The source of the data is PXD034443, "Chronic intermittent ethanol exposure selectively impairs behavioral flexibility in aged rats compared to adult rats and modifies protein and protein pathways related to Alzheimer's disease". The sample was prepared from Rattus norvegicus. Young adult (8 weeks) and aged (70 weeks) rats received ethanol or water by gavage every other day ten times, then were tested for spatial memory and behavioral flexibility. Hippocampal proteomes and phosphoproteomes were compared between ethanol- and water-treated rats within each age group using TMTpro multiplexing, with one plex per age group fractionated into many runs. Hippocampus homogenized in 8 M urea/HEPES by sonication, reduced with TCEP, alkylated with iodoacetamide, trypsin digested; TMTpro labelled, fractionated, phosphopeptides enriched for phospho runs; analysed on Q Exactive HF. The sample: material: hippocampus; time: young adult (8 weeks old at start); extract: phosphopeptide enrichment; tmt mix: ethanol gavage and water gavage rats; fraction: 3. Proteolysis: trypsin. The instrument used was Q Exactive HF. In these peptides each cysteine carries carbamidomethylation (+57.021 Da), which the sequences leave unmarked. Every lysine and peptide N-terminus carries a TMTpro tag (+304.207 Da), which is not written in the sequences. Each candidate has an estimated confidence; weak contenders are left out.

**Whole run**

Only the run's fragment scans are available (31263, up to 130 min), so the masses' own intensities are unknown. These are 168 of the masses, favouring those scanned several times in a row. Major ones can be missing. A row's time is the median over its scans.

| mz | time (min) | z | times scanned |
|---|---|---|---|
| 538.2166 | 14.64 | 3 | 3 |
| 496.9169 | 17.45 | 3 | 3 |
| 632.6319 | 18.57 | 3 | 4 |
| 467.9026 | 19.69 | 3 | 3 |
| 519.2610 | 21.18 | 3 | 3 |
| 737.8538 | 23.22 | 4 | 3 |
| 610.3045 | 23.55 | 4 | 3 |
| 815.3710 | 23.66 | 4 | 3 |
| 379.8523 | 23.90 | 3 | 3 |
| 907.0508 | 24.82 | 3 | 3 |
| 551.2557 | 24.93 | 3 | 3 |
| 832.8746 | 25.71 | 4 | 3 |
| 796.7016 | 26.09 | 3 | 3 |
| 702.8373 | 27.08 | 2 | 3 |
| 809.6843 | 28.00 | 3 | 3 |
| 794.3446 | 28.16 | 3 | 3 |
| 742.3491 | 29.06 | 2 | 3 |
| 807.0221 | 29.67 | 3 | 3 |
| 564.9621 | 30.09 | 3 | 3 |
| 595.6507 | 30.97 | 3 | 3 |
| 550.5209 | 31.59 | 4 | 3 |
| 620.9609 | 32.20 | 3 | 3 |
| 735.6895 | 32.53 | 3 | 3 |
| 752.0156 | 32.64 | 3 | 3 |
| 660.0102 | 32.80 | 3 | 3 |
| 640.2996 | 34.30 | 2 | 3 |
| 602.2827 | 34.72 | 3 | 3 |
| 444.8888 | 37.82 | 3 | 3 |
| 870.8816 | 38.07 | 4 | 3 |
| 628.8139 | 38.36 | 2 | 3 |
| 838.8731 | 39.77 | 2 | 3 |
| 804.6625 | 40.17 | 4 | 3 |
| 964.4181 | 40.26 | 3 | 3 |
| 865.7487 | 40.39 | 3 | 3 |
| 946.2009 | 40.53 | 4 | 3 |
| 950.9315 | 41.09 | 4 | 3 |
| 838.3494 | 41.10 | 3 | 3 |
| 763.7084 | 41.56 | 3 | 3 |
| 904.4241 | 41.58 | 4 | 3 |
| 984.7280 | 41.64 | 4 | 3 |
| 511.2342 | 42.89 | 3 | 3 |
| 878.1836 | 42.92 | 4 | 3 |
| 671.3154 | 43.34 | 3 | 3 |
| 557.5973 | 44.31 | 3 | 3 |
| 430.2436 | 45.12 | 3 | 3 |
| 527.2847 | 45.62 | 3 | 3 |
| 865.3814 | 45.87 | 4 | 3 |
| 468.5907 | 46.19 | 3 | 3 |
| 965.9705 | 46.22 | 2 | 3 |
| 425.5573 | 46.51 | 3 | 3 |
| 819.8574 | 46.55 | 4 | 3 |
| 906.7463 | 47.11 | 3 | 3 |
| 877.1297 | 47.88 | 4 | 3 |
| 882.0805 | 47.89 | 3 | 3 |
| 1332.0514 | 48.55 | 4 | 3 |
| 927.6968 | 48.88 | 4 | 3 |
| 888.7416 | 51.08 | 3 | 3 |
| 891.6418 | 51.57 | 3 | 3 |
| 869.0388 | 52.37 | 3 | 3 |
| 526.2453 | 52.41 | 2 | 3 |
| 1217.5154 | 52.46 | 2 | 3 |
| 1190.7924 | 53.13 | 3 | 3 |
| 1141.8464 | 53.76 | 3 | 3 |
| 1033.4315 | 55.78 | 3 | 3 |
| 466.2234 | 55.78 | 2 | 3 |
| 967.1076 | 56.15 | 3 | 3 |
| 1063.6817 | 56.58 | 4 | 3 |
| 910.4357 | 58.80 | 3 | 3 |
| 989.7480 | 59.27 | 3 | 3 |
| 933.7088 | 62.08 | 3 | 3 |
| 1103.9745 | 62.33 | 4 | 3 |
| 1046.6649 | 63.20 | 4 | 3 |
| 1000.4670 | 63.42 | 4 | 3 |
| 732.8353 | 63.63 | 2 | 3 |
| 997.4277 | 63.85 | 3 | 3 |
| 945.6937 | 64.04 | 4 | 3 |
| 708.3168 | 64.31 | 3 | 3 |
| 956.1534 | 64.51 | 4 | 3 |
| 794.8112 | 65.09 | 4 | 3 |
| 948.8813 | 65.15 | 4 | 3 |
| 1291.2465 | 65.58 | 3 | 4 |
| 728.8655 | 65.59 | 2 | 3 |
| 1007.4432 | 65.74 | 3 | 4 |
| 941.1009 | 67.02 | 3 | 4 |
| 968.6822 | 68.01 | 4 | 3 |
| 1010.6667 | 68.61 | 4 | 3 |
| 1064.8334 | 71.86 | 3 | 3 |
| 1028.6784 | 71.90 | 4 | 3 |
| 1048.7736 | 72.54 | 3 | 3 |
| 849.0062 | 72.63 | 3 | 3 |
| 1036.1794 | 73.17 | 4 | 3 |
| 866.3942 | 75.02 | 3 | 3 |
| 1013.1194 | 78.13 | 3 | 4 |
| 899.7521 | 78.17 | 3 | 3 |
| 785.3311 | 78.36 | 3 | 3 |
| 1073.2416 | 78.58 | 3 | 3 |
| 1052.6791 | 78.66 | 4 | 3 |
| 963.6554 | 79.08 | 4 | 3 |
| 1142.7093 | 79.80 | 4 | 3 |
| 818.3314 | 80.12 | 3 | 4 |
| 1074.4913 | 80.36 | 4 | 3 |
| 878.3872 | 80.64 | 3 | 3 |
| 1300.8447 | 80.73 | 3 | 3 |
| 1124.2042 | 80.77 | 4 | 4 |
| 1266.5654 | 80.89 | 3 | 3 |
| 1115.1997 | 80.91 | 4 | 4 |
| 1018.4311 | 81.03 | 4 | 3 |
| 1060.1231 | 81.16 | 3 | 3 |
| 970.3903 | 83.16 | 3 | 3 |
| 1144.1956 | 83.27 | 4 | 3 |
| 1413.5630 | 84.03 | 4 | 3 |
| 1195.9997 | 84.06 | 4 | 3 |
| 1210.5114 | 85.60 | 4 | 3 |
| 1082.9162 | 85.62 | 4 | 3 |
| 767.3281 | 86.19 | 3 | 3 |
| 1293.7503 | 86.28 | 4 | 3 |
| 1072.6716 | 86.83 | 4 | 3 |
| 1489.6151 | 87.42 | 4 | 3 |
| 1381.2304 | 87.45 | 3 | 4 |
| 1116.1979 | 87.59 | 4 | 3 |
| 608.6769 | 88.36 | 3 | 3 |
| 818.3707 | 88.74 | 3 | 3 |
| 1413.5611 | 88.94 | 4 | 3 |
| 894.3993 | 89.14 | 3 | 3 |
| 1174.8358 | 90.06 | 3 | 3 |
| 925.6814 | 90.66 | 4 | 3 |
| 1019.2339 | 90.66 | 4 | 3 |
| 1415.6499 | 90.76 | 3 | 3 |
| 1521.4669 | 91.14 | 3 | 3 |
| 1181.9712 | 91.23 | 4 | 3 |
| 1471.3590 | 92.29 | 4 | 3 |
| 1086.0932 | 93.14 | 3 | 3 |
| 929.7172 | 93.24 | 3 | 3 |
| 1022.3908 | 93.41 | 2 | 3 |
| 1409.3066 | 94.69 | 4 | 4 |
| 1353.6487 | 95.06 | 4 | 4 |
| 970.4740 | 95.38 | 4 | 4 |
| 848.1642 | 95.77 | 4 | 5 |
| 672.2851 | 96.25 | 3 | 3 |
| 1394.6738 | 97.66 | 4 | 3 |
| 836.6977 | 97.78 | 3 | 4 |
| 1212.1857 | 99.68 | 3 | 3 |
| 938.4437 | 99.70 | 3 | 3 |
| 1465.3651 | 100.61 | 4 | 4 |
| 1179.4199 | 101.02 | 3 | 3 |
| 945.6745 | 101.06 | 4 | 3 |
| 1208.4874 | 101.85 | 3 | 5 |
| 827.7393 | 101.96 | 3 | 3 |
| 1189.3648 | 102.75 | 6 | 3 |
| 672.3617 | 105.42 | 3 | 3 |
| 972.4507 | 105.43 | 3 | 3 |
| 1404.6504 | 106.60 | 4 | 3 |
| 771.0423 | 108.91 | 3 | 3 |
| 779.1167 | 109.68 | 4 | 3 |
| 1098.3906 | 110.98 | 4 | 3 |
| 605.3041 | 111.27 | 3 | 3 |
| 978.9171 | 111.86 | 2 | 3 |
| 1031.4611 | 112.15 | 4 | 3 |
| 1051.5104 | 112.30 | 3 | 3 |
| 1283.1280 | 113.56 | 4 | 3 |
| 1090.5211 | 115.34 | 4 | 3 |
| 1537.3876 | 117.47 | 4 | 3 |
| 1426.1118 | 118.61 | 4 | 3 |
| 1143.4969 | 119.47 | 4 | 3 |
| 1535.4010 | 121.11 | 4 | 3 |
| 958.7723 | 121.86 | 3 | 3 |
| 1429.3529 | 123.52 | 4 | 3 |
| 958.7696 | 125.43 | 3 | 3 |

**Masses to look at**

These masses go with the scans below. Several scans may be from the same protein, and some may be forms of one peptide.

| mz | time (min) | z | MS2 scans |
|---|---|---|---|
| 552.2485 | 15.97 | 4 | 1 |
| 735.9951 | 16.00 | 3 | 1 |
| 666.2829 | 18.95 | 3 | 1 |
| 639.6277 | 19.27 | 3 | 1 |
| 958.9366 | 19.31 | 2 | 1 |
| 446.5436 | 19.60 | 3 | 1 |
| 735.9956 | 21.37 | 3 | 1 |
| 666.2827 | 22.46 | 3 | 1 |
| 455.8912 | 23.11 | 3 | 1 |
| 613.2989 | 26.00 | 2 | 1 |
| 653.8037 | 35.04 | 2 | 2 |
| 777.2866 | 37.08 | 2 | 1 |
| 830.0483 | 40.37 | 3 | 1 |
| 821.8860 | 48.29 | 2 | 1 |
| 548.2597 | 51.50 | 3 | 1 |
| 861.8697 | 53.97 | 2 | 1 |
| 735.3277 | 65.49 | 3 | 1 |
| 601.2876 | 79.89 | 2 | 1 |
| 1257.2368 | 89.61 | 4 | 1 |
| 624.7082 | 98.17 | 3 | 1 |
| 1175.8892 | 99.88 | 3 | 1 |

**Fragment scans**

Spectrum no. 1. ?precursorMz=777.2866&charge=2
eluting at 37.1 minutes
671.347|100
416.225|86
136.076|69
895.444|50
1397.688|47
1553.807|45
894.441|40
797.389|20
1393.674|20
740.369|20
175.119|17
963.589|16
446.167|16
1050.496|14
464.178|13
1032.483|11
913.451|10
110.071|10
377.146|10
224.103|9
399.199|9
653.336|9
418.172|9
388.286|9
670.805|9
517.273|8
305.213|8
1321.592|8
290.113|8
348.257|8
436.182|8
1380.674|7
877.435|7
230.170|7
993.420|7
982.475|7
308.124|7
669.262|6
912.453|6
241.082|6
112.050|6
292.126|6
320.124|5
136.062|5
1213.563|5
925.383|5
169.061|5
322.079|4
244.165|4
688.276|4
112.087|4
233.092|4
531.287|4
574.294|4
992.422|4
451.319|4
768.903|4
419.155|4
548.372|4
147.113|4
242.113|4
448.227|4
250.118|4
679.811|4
ID: unassigned

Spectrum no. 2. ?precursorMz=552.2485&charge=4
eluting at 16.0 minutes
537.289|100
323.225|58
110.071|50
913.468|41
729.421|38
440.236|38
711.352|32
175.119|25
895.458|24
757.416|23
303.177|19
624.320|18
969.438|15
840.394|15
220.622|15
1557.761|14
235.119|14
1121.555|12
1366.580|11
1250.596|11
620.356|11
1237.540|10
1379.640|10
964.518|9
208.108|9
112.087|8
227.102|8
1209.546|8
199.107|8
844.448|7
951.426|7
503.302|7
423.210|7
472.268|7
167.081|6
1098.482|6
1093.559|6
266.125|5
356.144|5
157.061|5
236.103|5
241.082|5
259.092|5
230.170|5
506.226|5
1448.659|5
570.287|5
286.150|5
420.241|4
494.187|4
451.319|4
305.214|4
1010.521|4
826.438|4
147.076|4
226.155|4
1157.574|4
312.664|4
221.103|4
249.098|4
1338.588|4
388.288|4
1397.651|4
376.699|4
ID: VSEHSS[+79.9663]PEEESSPHQR
Confidence: strong
From: Protein phosphatase 1 regulatory subunit 1B (Ppp1r1b, Q6J4I0)
Peaks accounted for:
110.07 imm H
112.09 imm R-NH3
175.12 y1
199.11 PE-CO internal
220.62 y3++
227.10 PE internal
235.12 PH internal
241.08 EE-H2O internal
259.09 EE internal
266.13 HQ internal
286.15 y2-NH3
303.18 y2
305.21 intact tag
312.66 y5++
356.14 PEE internal
423.21 y3-NH3
440.24 y3
506.23 b6++
537.29 y4
570.29 b8-H3PO4++
620.36 b3
624.32 y5
711.35 y6
729.42 a4
757.42 b4
826.44 b5-H2O
840.39 y7
844.45 b5
913.47 b6-H3PO4
951.43 y8-H2O
969.44 y8
1010.52 b7-H3PO4
1098.48 y9
1209.55 a8
1237.54 b8
1338.59 a9
1366.58 b9
1397.65 b10-H3PO4

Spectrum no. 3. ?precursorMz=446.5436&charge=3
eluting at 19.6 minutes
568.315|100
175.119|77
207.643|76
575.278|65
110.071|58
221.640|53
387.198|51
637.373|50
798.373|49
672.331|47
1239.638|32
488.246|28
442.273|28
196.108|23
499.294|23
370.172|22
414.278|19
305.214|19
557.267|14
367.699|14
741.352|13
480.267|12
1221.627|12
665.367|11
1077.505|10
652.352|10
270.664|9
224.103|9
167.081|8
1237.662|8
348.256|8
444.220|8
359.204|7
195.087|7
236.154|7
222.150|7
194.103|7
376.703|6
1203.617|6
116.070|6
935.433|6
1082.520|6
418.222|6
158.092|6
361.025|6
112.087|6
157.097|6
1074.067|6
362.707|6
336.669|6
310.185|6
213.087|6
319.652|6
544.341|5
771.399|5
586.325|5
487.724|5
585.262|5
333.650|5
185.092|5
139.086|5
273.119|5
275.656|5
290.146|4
ID: HGS[+79.9663]PSTPDR
Confidence: very strong
From: E3 ubiquitin-protein ligase MIB2 (Mib2, Q68LP1)
Peaks accounted for:
110.07 imm H
112.09 imm R-NH3
157.10 PS-CO internal
158.09 y1-NH3
167.08 PS-H2O internal
175.12 y1
185.09 PS internal
194.10 y3++
213.09 PD internal
221.64 b1++
273.12 y2-NH3
290.15 y2
305.21 intact tag
333.65 b3++
336.67 y6++
370.17 y3-NH3
376.70 b5-H3PO4++
387.20 y3
414.28 a1
442.27 b1
488.25 y4
499.29 b2
557.27 y5-H2O
568.32 b3-H3PO4
575.28 y5
665.37 b4-H3PO4
672.33 y6
741.35 y7-H3PO4
798.37 y8-H3PO4

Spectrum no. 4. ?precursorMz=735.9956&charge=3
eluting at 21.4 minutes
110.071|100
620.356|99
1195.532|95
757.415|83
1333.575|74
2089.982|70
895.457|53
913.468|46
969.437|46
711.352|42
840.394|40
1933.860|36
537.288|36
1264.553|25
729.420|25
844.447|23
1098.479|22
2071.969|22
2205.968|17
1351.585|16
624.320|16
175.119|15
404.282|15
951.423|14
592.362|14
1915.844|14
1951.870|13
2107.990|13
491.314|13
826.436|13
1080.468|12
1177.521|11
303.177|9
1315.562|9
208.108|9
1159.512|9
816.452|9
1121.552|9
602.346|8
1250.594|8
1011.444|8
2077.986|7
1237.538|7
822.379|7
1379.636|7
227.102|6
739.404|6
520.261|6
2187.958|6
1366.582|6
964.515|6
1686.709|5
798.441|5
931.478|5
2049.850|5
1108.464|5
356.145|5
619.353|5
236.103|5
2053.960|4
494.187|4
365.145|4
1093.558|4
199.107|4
Same neutral mass as scan 2, in a different charge state, but 5 min later. Shared peaks include that scan's y1, y2, y4, y5, y6, y7, y8 and y9.
ID: VSEHSS[+79.9663]PEEESSPHQR
Confidence: very strong
From: Protein phosphatase 1 regulatory subunit 1B (Ppp1r1b, Q6J4I0)
Peaks accounted for:
110.07 imm H
175.12 y1
199.11 PE-CO internal
227.10 PE internal
303.18 y2
356.15 PEE internal
404.28 b1
491.31 b2
520.26 y4-NH3
537.29 y4
592.36 a3
602.35 b3-H2O
620.36 b3
624.32 y5
711.35 y6
729.42 a4
739.40 b4-H2O
757.42 b4
816.45 a5
822.38 y7-H2O
826.44 b5-H2O
840.39 y7
844.45 b5
913.47 b6-H3PO4
951.42 y8-H2O
969.44 y8
1011.44 b6
1080.47 y9-H2O
1098.48 y9
1177.52 y10-H2O
1195.53 y10
1237.54 b8
1264.55 y11-H3PO4
1351.59 y12-H3PO4
1366.58 b9
2205.97 precursor

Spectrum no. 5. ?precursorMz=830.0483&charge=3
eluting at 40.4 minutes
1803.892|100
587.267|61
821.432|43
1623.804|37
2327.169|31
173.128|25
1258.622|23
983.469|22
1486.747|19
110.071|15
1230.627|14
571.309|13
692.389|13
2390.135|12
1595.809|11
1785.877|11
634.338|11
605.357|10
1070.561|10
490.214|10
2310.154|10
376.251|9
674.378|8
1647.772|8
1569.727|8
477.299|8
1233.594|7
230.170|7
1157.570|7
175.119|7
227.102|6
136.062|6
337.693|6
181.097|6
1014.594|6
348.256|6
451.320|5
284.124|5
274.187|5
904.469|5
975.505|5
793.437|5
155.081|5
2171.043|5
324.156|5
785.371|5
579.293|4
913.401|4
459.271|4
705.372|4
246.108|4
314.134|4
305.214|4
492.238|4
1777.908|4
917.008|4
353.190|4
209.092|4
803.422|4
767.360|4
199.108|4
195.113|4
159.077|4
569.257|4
ID: ATQSEPGEEPRHPT[+79.9663]PPESGT
Confidence: very strong
From: Protein phosphatase 1 regulatory subunit 1B (Ppp1r1b, Q6J4I0)
Peaks accounted for:
110.07 imm H
155.08 PG internal
159.08 y2-H2O
195.11 PP internal
199.11 EP-CO internal
209.09 EP-H2O internal
227.10 EP internal
246.11 y3-H2O
284.12 EPG internal
305.21 intact tag
314.13 SEP internal
324.16 PPE internal
348.26 a1
376.25 b1
477.30 b2
490.21 y5
569.26 y6-H2O
579.29 y11-H3PO4++
587.27 y6
605.36 b3
674.38 b4-H2O
692.39 b4
767.36 y8-H3PO4
785.37 y15-H3PO4++
793.44 a5
803.42 b5-H2O
821.43 b5
975.51 b7
1157.57 y11-H3PO4
1233.59 b9
1486.75 b11
1569.73 y15-H3PO4
1595.81 a12
1623.80 b12
1803.89 b14-H3PO4

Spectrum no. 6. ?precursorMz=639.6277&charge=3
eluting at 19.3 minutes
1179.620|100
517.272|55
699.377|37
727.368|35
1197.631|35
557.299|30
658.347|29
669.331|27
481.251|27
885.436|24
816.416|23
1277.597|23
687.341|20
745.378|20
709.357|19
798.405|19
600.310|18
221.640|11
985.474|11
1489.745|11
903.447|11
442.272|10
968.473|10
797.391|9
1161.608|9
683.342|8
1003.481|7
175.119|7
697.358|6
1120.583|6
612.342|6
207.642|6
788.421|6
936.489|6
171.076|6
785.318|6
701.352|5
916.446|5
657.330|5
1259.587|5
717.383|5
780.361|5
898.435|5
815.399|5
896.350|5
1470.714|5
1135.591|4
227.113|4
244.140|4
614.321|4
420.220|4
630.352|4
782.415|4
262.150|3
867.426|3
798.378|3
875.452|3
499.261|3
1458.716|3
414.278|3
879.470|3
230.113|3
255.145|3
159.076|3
ID: HDTSASTQST[+79.9663]PASSR
Confidence: strong
From: Spectrin beta chain (Sptbn1, A6JQC5)
Peaks accounted for:
159.08 SA internal
175.12 y1
221.64 b1++
230.11 TQ internal
244.14 y2-H2O
262.15 y2
414.28 a1
420.22 y4
442.27 b1
499.26 y5-H2O
517.27 y5
557.30 b2
600.31 y6-H3PO4
630.35 a3
658.35 b3
687.34 y7-H3PO4
717.38 a4
727.37 b4-H2O
745.38 b4
785.32 y7
788.42 a5
798.41 b5-H2O
815.40 y8-H3PO4
816.42 b5
875.45 a6
885.44 b6-H2O
896.35 y8-NH3
903.45 b6
916.45 y9-H3PO4
1003.48 y10-H3PO4
1470.71 b12-H3PO4

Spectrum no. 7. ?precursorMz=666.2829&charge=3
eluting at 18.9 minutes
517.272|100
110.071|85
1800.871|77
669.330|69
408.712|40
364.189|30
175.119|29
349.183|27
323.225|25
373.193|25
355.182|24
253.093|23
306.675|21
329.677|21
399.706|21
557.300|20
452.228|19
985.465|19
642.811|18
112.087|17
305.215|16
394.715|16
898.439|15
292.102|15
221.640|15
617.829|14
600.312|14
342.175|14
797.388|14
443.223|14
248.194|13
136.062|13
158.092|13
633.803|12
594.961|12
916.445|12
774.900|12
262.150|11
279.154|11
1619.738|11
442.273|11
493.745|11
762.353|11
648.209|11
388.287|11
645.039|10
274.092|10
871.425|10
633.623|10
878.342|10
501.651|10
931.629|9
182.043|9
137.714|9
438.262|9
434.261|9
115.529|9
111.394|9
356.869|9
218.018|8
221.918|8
Against scan 6, this peptide measures about 79.97 Da heavier. Shared peaks include scan 6's b1, b1++, b2, y1, y2 and y5.
ID: HDTSAS[+79.9663]TQST[+79.9663]PASSR
Confidence: weak
Alternative assignments: HDTS[+79.9663]ASTQST[+79.9663]PASSR, weak
Same sequence; the site is what is uncertain.
From: Spectrin beta chain (Sptbn1, A6JQC5)
Peaks accounted for under the best match:
110.07 imm H
112.09 imm R-NH3
158.09 y1-NH3
175.12 y1
221.64 b1++
262.15 y2
279.15 b2++
305.22 intact tag
329.68 b3++
349.18 y3
364.19 b4-H2O++
373.19 b4++
399.71 b5-H2O++
408.71 b5++
442.27 b1
443.22 b6-H3PO4++
493.75 b7-H3PO4++
517.27 y5
557.30 b2
600.31 y6-H3PO4
633.62 precursor-H3PO4+++
916.45 y9-H3PO4

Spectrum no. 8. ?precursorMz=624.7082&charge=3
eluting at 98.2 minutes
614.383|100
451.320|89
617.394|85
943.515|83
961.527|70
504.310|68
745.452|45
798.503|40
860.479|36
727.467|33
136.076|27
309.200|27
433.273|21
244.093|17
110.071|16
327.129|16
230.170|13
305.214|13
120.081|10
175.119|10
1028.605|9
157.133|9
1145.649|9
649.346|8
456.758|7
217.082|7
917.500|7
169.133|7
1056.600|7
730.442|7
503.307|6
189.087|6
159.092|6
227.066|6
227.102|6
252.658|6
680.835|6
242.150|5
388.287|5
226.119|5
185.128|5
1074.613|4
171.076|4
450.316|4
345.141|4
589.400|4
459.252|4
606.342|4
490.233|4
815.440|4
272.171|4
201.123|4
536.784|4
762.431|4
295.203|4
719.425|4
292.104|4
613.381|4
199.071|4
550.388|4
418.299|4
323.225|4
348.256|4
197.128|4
ID: QALQDTLALYK
Confidence: very strong
From: Spectrin beta chain (Sptbn1, A6JQC5)
Peaks accounted for:
136.08 imm Y
157.13 AL-CO internal
185.13 AL internal
189.09 DT-CO internal
199.07 DT-H2O internal
217.08 DT internal
242.15 LQ internal
244.09 QD internal
305.21 intact tag
327.13 QDT-H2O internal
345.14 QDT internal
433.27 b1
451.32 y1
504.31 b2
589.40 a3
614.38 y2
617.39 b3
727.47 y3
745.45 b4
798.50 y4
860.48 b5
943.52 b6-H2O
961.53 b6
1056.60 b7-H2O
1074.61 b7
1145.65 b8

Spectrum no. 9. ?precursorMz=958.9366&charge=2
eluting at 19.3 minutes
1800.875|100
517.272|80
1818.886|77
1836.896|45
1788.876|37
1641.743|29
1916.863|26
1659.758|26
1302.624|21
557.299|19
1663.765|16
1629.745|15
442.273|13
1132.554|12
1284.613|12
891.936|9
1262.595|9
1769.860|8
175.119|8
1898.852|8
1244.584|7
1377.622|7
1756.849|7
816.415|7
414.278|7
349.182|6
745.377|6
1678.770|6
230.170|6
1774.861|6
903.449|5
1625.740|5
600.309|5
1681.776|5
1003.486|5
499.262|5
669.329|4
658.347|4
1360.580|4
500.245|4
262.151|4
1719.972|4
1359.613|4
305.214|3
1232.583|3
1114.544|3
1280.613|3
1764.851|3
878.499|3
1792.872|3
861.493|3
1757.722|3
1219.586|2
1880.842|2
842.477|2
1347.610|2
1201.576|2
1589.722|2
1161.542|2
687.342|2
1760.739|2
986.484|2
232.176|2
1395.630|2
Same neutral mass as scan 6, at another charge and at about the same time. Shared peaks include that scan's b2, b3, b4, b5, b6, y1, y2 and y5.
ID: HDTSASTQST[+79.9663]PASSR
Confidence: very strong
From: Spectrin beta chain (Sptbn1, A6JQC5)
Peaks accounted for:
175.12 y1
262.15 y2
305.21 intact tag
349.18 y3
414.28 a1
442.27 b1
499.26 y5-H2O
500.25 y5-NH3
517.27 y5
557.30 b2
600.31 y6-H3PO4
658.35 b3
687.34 y7-H3PO4
745.38 b4
816.42 b5
903.45 b6
986.48 b7-H2O
1003.49 y10-H3PO4
1114.54 b8-H2O
1132.55 b8
1161.54 y12-H3PO4
1201.58 b9-H2O
1219.59 b9
1262.60 y13-H3PO4
1302.62 b10-H3PO4
1360.58 y13
1377.62 y14-H3PO4
1916.86 precursor

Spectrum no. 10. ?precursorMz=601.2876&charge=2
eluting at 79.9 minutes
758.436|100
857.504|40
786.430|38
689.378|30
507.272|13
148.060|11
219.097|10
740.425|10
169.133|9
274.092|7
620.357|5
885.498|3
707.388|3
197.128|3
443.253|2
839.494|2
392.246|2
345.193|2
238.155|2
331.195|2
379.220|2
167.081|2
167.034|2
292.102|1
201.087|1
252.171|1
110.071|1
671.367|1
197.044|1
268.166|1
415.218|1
ID: SDLS[+79.9663]PVAE
Confidence: very strong
From: Cytoplasmic tRNA 2-thiolation protein 1 (Ctu1, B1WBV0)
Peaks accounted for:
148.06 y1
201.09 y2-H2O
219.10 y2
268.17 PVA internal
392.25 b1
415.22 y4
507.27 b2
620.36 b3
689.38 b4-H3PO4
786.43 b5-H3PO4
885.50 b6-H3PO4

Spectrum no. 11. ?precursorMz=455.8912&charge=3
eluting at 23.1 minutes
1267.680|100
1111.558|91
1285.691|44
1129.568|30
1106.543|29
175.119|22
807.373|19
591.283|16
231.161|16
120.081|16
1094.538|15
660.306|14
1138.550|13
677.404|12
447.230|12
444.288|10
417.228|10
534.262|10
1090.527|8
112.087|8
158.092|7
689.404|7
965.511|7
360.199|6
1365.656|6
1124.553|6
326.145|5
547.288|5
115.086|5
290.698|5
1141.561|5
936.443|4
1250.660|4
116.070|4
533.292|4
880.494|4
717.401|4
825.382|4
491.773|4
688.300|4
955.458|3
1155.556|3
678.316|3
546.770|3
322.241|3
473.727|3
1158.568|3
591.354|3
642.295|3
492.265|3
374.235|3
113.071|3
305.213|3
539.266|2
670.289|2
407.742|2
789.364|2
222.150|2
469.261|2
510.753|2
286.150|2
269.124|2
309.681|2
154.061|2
ID: RFS[+79.9663]GSSGQR
Confidence: very strong
From: Retinol dehydrogenase 14 (Rdh14, A6HAN7)
Peaks accounted for:
112.09 imm R-NH3
120.08 imm F
158.09 y1-NH3
175.12 y1
231.16 b1++
286.15 y2-NH3
305.21 intact tag
360.20 y3
447.23 y4
534.26 y5
547.29 b8-H3PO4++
591.28 y6
591.35 b2-NH3
660.31 y7-H3PO4
677.40 b3-H3PO4
807.37 y8-H3PO4
965.51 b7-H3PO4
1365.66 precursor

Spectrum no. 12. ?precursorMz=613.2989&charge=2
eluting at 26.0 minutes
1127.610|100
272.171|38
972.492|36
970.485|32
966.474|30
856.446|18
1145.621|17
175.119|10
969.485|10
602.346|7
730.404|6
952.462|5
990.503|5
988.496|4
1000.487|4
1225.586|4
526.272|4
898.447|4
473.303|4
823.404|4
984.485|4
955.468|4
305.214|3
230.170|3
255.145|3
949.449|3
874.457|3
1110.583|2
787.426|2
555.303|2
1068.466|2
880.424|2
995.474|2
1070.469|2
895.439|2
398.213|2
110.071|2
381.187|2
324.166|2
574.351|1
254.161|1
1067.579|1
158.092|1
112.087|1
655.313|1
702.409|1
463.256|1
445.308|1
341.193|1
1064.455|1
ID: PAEQGS[+79.9663]PR
Confidence: very strong
From: Spectrin beta chain (Sptbn1, A6JQC5)
Peaks accounted for:
112.09 imm R-NH3
158.09 y1-NH3
175.12 y1
254.16 y2-H2O
255.15 y2-NH3
272.17 y2
305.21 intact tag
341.19 y3-H3PO4
398.21 y4-H3PO4
445.31 a2
473.30 b2
526.27 y5-H3PO4
574.35 a3
602.35 b3
655.31 y6-H3PO4
702.41 a4
730.40 b4
787.43 b5
856.45 b6-H3PO4
1225.59 precursor

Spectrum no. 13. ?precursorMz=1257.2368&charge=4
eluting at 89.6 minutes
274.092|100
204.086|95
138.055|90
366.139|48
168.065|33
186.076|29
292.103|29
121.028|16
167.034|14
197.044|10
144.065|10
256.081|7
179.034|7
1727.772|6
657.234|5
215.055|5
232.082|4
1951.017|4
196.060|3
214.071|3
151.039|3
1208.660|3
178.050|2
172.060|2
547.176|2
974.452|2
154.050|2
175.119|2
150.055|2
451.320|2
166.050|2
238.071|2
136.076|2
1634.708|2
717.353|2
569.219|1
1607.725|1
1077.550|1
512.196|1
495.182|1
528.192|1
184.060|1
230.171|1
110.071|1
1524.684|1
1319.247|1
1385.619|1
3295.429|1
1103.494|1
ID: no confident match

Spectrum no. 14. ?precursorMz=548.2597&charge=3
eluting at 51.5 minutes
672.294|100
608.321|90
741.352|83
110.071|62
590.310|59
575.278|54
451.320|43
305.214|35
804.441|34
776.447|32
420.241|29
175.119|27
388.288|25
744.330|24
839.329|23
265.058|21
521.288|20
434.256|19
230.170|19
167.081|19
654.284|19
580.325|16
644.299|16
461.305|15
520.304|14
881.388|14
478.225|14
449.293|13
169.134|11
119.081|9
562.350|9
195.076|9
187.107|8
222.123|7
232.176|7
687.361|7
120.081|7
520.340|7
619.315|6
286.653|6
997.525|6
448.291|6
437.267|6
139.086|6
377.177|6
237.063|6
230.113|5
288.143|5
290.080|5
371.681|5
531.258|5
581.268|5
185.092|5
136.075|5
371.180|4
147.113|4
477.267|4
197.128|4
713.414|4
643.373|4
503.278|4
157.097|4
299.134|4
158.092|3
ID: ESSPVPS[+79.9663]PTSDR
Confidence: very strong
From: Spectrin beta chain (Sptbn1, A6JQC5)
Peaks accounted for:
157.10 SP-CO internal
158.09 y1-NH3
167.08 SP-H2O internal
169.13 PV-CO internal
175.12 y1
185.09 SP internal
197.13 PV internal
237.06 PS[+79.9663]-CO internal
265.06 PS[+79.9663] internal
288.14 y5++
305.21 intact tag
371.18 y7-H3PO4++
377.18 y3
434.26 b1
478.23 y4
503.28 b2-H2O
521.29 b2
575.28 y5
580.33 a3
590.31 b3-H2O
608.32 b3
644.30 y6-H3PO4
687.36 b4-H2O
741.35 y7-H3PO4
776.45 a5
804.44 b5
839.33 y7

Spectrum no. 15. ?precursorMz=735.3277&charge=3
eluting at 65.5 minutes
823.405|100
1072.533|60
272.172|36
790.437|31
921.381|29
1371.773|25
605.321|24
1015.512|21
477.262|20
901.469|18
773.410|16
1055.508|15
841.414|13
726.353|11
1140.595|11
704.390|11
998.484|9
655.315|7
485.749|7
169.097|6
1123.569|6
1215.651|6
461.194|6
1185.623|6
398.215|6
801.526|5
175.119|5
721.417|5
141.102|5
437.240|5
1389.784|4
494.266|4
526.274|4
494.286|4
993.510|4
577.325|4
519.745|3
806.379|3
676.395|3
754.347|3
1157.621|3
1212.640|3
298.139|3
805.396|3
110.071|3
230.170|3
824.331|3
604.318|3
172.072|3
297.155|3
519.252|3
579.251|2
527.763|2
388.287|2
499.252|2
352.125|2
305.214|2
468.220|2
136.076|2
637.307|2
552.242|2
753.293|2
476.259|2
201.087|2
ID: GDQVS[+79.9663]QNGLPAEQGS[+79.9663]PR
Confidence: very strong
From: Spectrin beta chain (Sptbn1, A6JQC5)
Peaks accounted for:
141.10 PA-CO internal
169.10 PA internal
172.07 NG internal
175.12 y1
201.09 AE internal
272.17 y2
298.14 PAE internal
305.21 intact tag
398.22 y4-H3PO4
461.19 y8++
477.26 b2
526.27 y5-H3PO4
577.33 a3
605.32 b3
655.32 y6-H3PO4
676.40 a4
704.39 b4
726.35 y7-H3PO4
753.29 y6
773.41 b5-H3PO4
823.41 y8-H3PO4
824.33 y7
901.47 b6-H3PO4
921.38 y8
993.51 y10-H3PO4
1015.51 b7-H3PO4
1072.53 b8-H3PO4
1185.62 b9-H3PO4

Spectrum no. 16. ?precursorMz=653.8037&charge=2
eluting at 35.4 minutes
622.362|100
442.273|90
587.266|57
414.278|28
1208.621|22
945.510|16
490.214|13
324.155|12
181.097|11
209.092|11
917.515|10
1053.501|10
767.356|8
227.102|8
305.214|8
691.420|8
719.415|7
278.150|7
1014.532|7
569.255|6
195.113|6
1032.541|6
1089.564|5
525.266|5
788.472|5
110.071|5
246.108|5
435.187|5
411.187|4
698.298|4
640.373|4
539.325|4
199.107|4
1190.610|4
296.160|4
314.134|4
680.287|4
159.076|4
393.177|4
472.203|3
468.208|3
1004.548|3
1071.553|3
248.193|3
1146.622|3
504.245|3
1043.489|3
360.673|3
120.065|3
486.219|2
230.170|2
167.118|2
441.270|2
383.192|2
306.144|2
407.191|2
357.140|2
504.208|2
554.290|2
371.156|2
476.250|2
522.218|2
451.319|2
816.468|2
Against scan 5, the neutral mass is about 1181.53 Da lighter. Shared peaks include that scan's y5 and y6. Moved by the same mass: scan 5's b12 to 442.27 (b1 here).
ID: HPT[+79.9663]PPESGT
Confidence: very strong
From: Protein phosphatase 1 regulatory subunit 1B (Ppp1r1b, Q6J4I0)
Peaks accounted for:
110.07 imm H
120.07 y1
159.08 y2-H2O
167.12 PP-CO internal
195.11 PP internal
199.11 PE-CO internal
209.09 PE-H2O internal
227.10 PE internal
246.11 y3-H2O
305.21 intact tag
306.14 PPE-H2O internal
314.13 PES internal
324.16 PPE internal
371.16 PESG internal
411.19 PPES internal
414.28 a1
442.27 b1
468.21 PPESG internal
472.20 y5-H2O
490.21 y5
539.33 b2
569.26 y6-H2O
587.27 y6
622.36 b3-H3PO4
719.42 b4-H3PO4
767.36 y8-H3PO4
816.47 b5-H3PO4
945.51 b6-H3PO4
1032.54 b7-H3PO4
1043.49 b6
1089.56 b8-H3PO4

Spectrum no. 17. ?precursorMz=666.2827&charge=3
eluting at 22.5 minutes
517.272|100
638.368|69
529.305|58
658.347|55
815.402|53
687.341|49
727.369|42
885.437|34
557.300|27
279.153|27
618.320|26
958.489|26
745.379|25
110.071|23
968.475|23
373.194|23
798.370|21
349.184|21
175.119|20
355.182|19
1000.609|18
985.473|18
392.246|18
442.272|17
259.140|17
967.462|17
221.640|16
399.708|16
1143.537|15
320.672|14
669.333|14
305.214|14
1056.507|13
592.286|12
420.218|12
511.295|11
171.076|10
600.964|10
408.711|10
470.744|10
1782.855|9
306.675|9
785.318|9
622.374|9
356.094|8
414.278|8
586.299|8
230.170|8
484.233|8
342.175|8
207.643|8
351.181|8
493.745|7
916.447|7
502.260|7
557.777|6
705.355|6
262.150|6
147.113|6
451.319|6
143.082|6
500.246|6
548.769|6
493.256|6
Compared with scan 6, the neutral mass is about 79.97 Da heavier. The peaks in common include scan 6's b2, b3, b4, y1, y2, y4, y5 and y7.
ID: HDTSAS[+79.9663]TQS[+79.9663]TPASSR
Confidence: strong
Alternative assignments: HDTSAS[+79.9663]TQST[+79.9663]PASSR, very weak
Same sequence; the site is what is uncertain.
From: Spectrin beta chain (Sptbn1, A6JQC5)
Peaks accounted for under the best match:
110.07 imm H
175.12 y1
221.64 b1++
259.14 y5++
262.15 y2
279.15 b2++
305.21 intact tag
320.67 b3-H2O++
349.18 y3
373.19 b4++
399.71 b5-H2O++
408.71 b5++
414.28 a1
420.22 y4
442.27 b1
493.75 b7-H3PO4++
500.25 y5-NH3
517.27 y5
529.31 a2
557.30 b2
557.78 b8-H3PO4++
618.32 y6
658.35 b3
687.34 y7-H3PO4
727.37 b4-H2O
745.38 b4
785.32 y7
815.40 y8-H3PO4
885.44 b6-H3PO4
916.45 y9-H3PO4

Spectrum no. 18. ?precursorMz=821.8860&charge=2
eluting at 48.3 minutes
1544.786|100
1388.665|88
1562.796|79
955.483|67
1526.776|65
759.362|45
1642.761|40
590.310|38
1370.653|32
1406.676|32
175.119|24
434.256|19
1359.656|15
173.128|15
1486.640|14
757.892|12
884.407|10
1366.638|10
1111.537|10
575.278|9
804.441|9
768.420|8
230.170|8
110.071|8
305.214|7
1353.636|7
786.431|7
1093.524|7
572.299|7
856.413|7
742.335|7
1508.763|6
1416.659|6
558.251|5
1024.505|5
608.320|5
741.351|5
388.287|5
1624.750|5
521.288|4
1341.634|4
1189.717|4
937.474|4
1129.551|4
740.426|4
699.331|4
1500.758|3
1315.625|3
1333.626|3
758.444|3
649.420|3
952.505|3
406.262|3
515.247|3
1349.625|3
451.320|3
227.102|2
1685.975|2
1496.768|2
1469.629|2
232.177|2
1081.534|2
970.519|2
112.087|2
The same neutral mass as scan 14, in a different charge state, but 3 min earlier. A modification may sit on another residue here, which would move the fragments between the two sites. Shared peaks include that scan's b1, b2, y1 and y5.
ID: ESS[+79.9663]PVPSPTSDR
Confidence: very strong
From: Spectrin beta chain (Sptbn1, A6JQC5)
Peaks accounted for:
112.09 imm R-NH3
175.12 y1
305.21 intact tag
406.26 a1
434.26 b1
521.29 b2
558.25 y5-NH3
575.28 y5
590.31 b3-H3PO4
741.35 y7-H2O
742.34 y7-NH3
759.36 y7
786.43 b5-H3PO4
856.41 a5
884.41 b5
937.47 y9-H2O
955.48 y9
970.52 b7-H3PO4
1024.51 y10-H3PO4
1111.54 y11-H3PO4
1353.64 b10
1642.76 precursor

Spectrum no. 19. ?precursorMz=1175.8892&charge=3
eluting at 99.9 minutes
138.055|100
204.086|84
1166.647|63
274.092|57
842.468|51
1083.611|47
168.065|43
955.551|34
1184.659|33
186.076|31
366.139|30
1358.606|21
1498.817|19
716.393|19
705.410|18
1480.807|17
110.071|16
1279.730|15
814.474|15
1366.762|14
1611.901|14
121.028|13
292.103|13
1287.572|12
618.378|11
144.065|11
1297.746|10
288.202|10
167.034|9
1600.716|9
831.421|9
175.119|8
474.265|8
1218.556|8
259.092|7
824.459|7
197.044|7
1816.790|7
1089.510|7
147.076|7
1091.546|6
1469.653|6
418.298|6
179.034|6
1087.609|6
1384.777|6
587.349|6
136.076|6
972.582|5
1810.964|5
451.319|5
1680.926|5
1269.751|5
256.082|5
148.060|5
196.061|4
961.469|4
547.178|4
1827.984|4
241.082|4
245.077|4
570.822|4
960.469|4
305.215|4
ID: IAESHLQTISNLSENQAS[+79.9663]EEEDELGELR
Confidence: very strong
From: Protein phosphatase 1 regulatory subunit 1B (Ppp1r1b, Q6J4I0)
Peaks accounted for:
110.07 imm H
175.12 y1
241.08 EE-H2O internal
245.08 ED internal
259.09 EE internal
288.20 y2
305.22 intact tag
418.30 b1
474.27 y4
587.35 y5
618.38 b3
705.41 b4
716.39 y6
814.47 a5
824.46 b5-H2O
831.42 y7
842.47 b5
955.55 b6
960.47 y8
961.47 y8 isotope
1083.61 b7
1089.51 y9
1166.65 b8-H2O
1184.66 b8
1218.56 y10
1269.75 a9
1279.73 b9-H2O
1287.57 y11-H3PO4
1297.75 b9
1358.61 y12-H3PO4
1366.76 b10-H2O
1384.78 b10
1480.81 b11-H2O
1498.82 b11
1600.72 y14-H3PO4
1611.90 b12
1680.93 b13-H2O
1810.96 b14-NH3
1816.79 y16-H3PO4
1827.98 b14

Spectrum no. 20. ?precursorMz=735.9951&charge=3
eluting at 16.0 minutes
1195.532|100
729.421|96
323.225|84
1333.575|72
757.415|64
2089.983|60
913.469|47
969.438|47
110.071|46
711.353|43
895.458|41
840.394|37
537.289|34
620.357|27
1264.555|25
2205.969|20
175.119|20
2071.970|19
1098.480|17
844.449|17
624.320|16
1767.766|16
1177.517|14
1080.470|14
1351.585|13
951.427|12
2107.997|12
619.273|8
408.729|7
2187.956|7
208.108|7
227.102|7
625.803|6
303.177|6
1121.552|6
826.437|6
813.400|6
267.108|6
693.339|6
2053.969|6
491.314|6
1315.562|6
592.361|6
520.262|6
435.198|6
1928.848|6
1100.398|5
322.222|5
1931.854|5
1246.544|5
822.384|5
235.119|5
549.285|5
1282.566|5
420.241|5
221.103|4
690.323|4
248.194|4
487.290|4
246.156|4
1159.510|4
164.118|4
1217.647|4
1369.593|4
Same neutral mass as scan 2, in a different charge state and at about the same time. The peaks in common include scan 2's y1, y2, y4, y5, y6, y7, y8 and y9.
ID: VSEHSS[+79.9663]PEEESSPHQR
Confidence: very strong
From: Protein phosphatase 1 regulatory subunit 1B (Ppp1r1b, Q6J4I0)
Peaks accounted for:
110.07 imm H
175.12 y1
227.10 PE internal
235.12 PH internal
267.11 EH internal
303.18 y2
491.31 b2
520.26 y4-NH3
537.29 y4
592.36 a3
619.27 b8++
620.36 b3
624.32 y5
693.34 y6-H2O
711.35 y6
729.42 a4
757.42 b4
822.38 y7-H2O
826.44 b5-H2O
840.39 y7
844.45 b5
913.47 b6-H3PO4
951.43 y8-H2O
969.44 y8
1080.47 y9-H2O
1098.48 y9
1177.52 y10-H2O
1195.53 y10
1264.56 y11-H3PO4
1351.59 y12-H3PO4
2205.97 precursor

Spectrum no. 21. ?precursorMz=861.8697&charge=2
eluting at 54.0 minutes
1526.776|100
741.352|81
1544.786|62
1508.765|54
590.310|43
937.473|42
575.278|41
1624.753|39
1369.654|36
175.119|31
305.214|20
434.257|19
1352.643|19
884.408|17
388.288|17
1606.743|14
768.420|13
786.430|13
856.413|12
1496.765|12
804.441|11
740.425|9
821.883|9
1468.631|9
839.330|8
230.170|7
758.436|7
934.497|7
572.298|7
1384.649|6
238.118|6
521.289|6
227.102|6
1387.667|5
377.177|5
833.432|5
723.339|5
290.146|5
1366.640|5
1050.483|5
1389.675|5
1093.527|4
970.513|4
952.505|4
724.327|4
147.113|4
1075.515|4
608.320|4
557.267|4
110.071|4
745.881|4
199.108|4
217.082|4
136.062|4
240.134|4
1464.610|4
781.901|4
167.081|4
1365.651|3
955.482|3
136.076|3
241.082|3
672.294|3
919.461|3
Against scan 18, this peptide measures about 79.97 Da heavier. The peaks in common include scan 18's b1, b2, b5, y1 and y5. Moved by the same mass: scan 18's y7 to 839.33.
ID: ESS[+79.9663]PVPS[+79.9663]PTSDR
Confidence: strong
From: Spectrin beta chain (Sptbn1, A6JQC5)
Peaks accounted for:
175.12 y1
290.15 y2
305.21 intact tag
377.18 y3
434.26 b1
521.29 b2
557.27 y5-H2O
575.28 y5
590.31 b3-H3PO4
741.35 y7-H3PO4
786.43 b5-H3PO4
839.33 y7
856.41 a5
884.41 b5
937.47 y9-H3PO4
1050.48 b7-H3PO4

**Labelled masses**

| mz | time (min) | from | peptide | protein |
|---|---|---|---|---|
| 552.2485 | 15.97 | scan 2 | VSEHSS[+79.9663]PEEESSPHQR | Ppp1r1b |
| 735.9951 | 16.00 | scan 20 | VSEHSS[+79.9663]PEEESSPHQR | Ppp1r1b |
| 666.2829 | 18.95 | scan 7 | HDTSAS[+79.9663]TQST[+79.9663]PASSR (site uncertain) | Sptbn1 |
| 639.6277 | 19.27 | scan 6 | HDTSASTQST[+79.9663]PASSR | Sptbn1 |
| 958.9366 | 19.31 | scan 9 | HDTSASTQST[+79.9663]PASSR | Sptbn1 |
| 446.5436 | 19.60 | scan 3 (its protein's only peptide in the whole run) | HGS[+79.9663]PSTPDR | Mib2 (rests on one peptide) |
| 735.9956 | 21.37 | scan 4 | VSEHSS[+79.9663]PEEESSPHQR | Ppp1r1b |
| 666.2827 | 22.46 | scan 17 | HDTSAS[+79.9663]TQS[+79.9663]TPASSR (site uncertain) | Sptbn1 |
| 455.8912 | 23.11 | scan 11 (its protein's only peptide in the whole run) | RFS[+79.9663]GSSGQR | Rdh14 (rests on one peptide) |
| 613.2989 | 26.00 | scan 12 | PAEQGS[+79.9663]PR | Sptbn1 |
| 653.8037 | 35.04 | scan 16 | HPT[+79.9663]PPESGT | Ppp1r1b |
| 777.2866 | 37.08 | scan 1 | unlabelled | - |
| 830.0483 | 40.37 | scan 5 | ATQSEPGEEPRHPT[+79.9663]PPESGT | Ppp1r1b |
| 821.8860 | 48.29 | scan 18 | ESS[+79.9663]PVPSPTSDR | Sptbn1 |
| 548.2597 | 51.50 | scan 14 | ESSPVPS[+79.9663]PTSDR | Sptbn1 |
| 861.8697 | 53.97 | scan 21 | ESS[+79.9663]PVPS[+79.9663]PTSDR | Sptbn1 |
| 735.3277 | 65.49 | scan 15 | GDQVS[+79.9663]QNGLPAEQGS[+79.9663]PR | Sptbn1 |
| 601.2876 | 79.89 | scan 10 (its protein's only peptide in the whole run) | SDLS[+79.9663]PVAE | Ctu1 (rests on one peptide) |
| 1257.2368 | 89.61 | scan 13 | unlabelled | - |
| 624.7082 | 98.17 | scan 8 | QALQDTLALYK | Sptbn1 |
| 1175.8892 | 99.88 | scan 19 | IAESHLQTISNLSENQAS[+79.9663]EEEDELGELR | Ppp1r1b |

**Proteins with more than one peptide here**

- Scans 2, 4, 5, 16, 19 and 20: 4 peptides of Protein phosphatase 1 regulatory subunit 1B (Ppp1r1b, Q6J4I0). These scans cover residues 41-56, 85-112 and 186-205 of its 205 residues.
- Scans 6, 7, 8, 9, 12, 14, 15, 17, 18 and 21: 5 peptides of Spectrin beta chain (Sptbn1, A6JQC5). These scans cover residues 843-853, 2123-2139, 2162-2173 and 2310-2324 of its 2363 residues.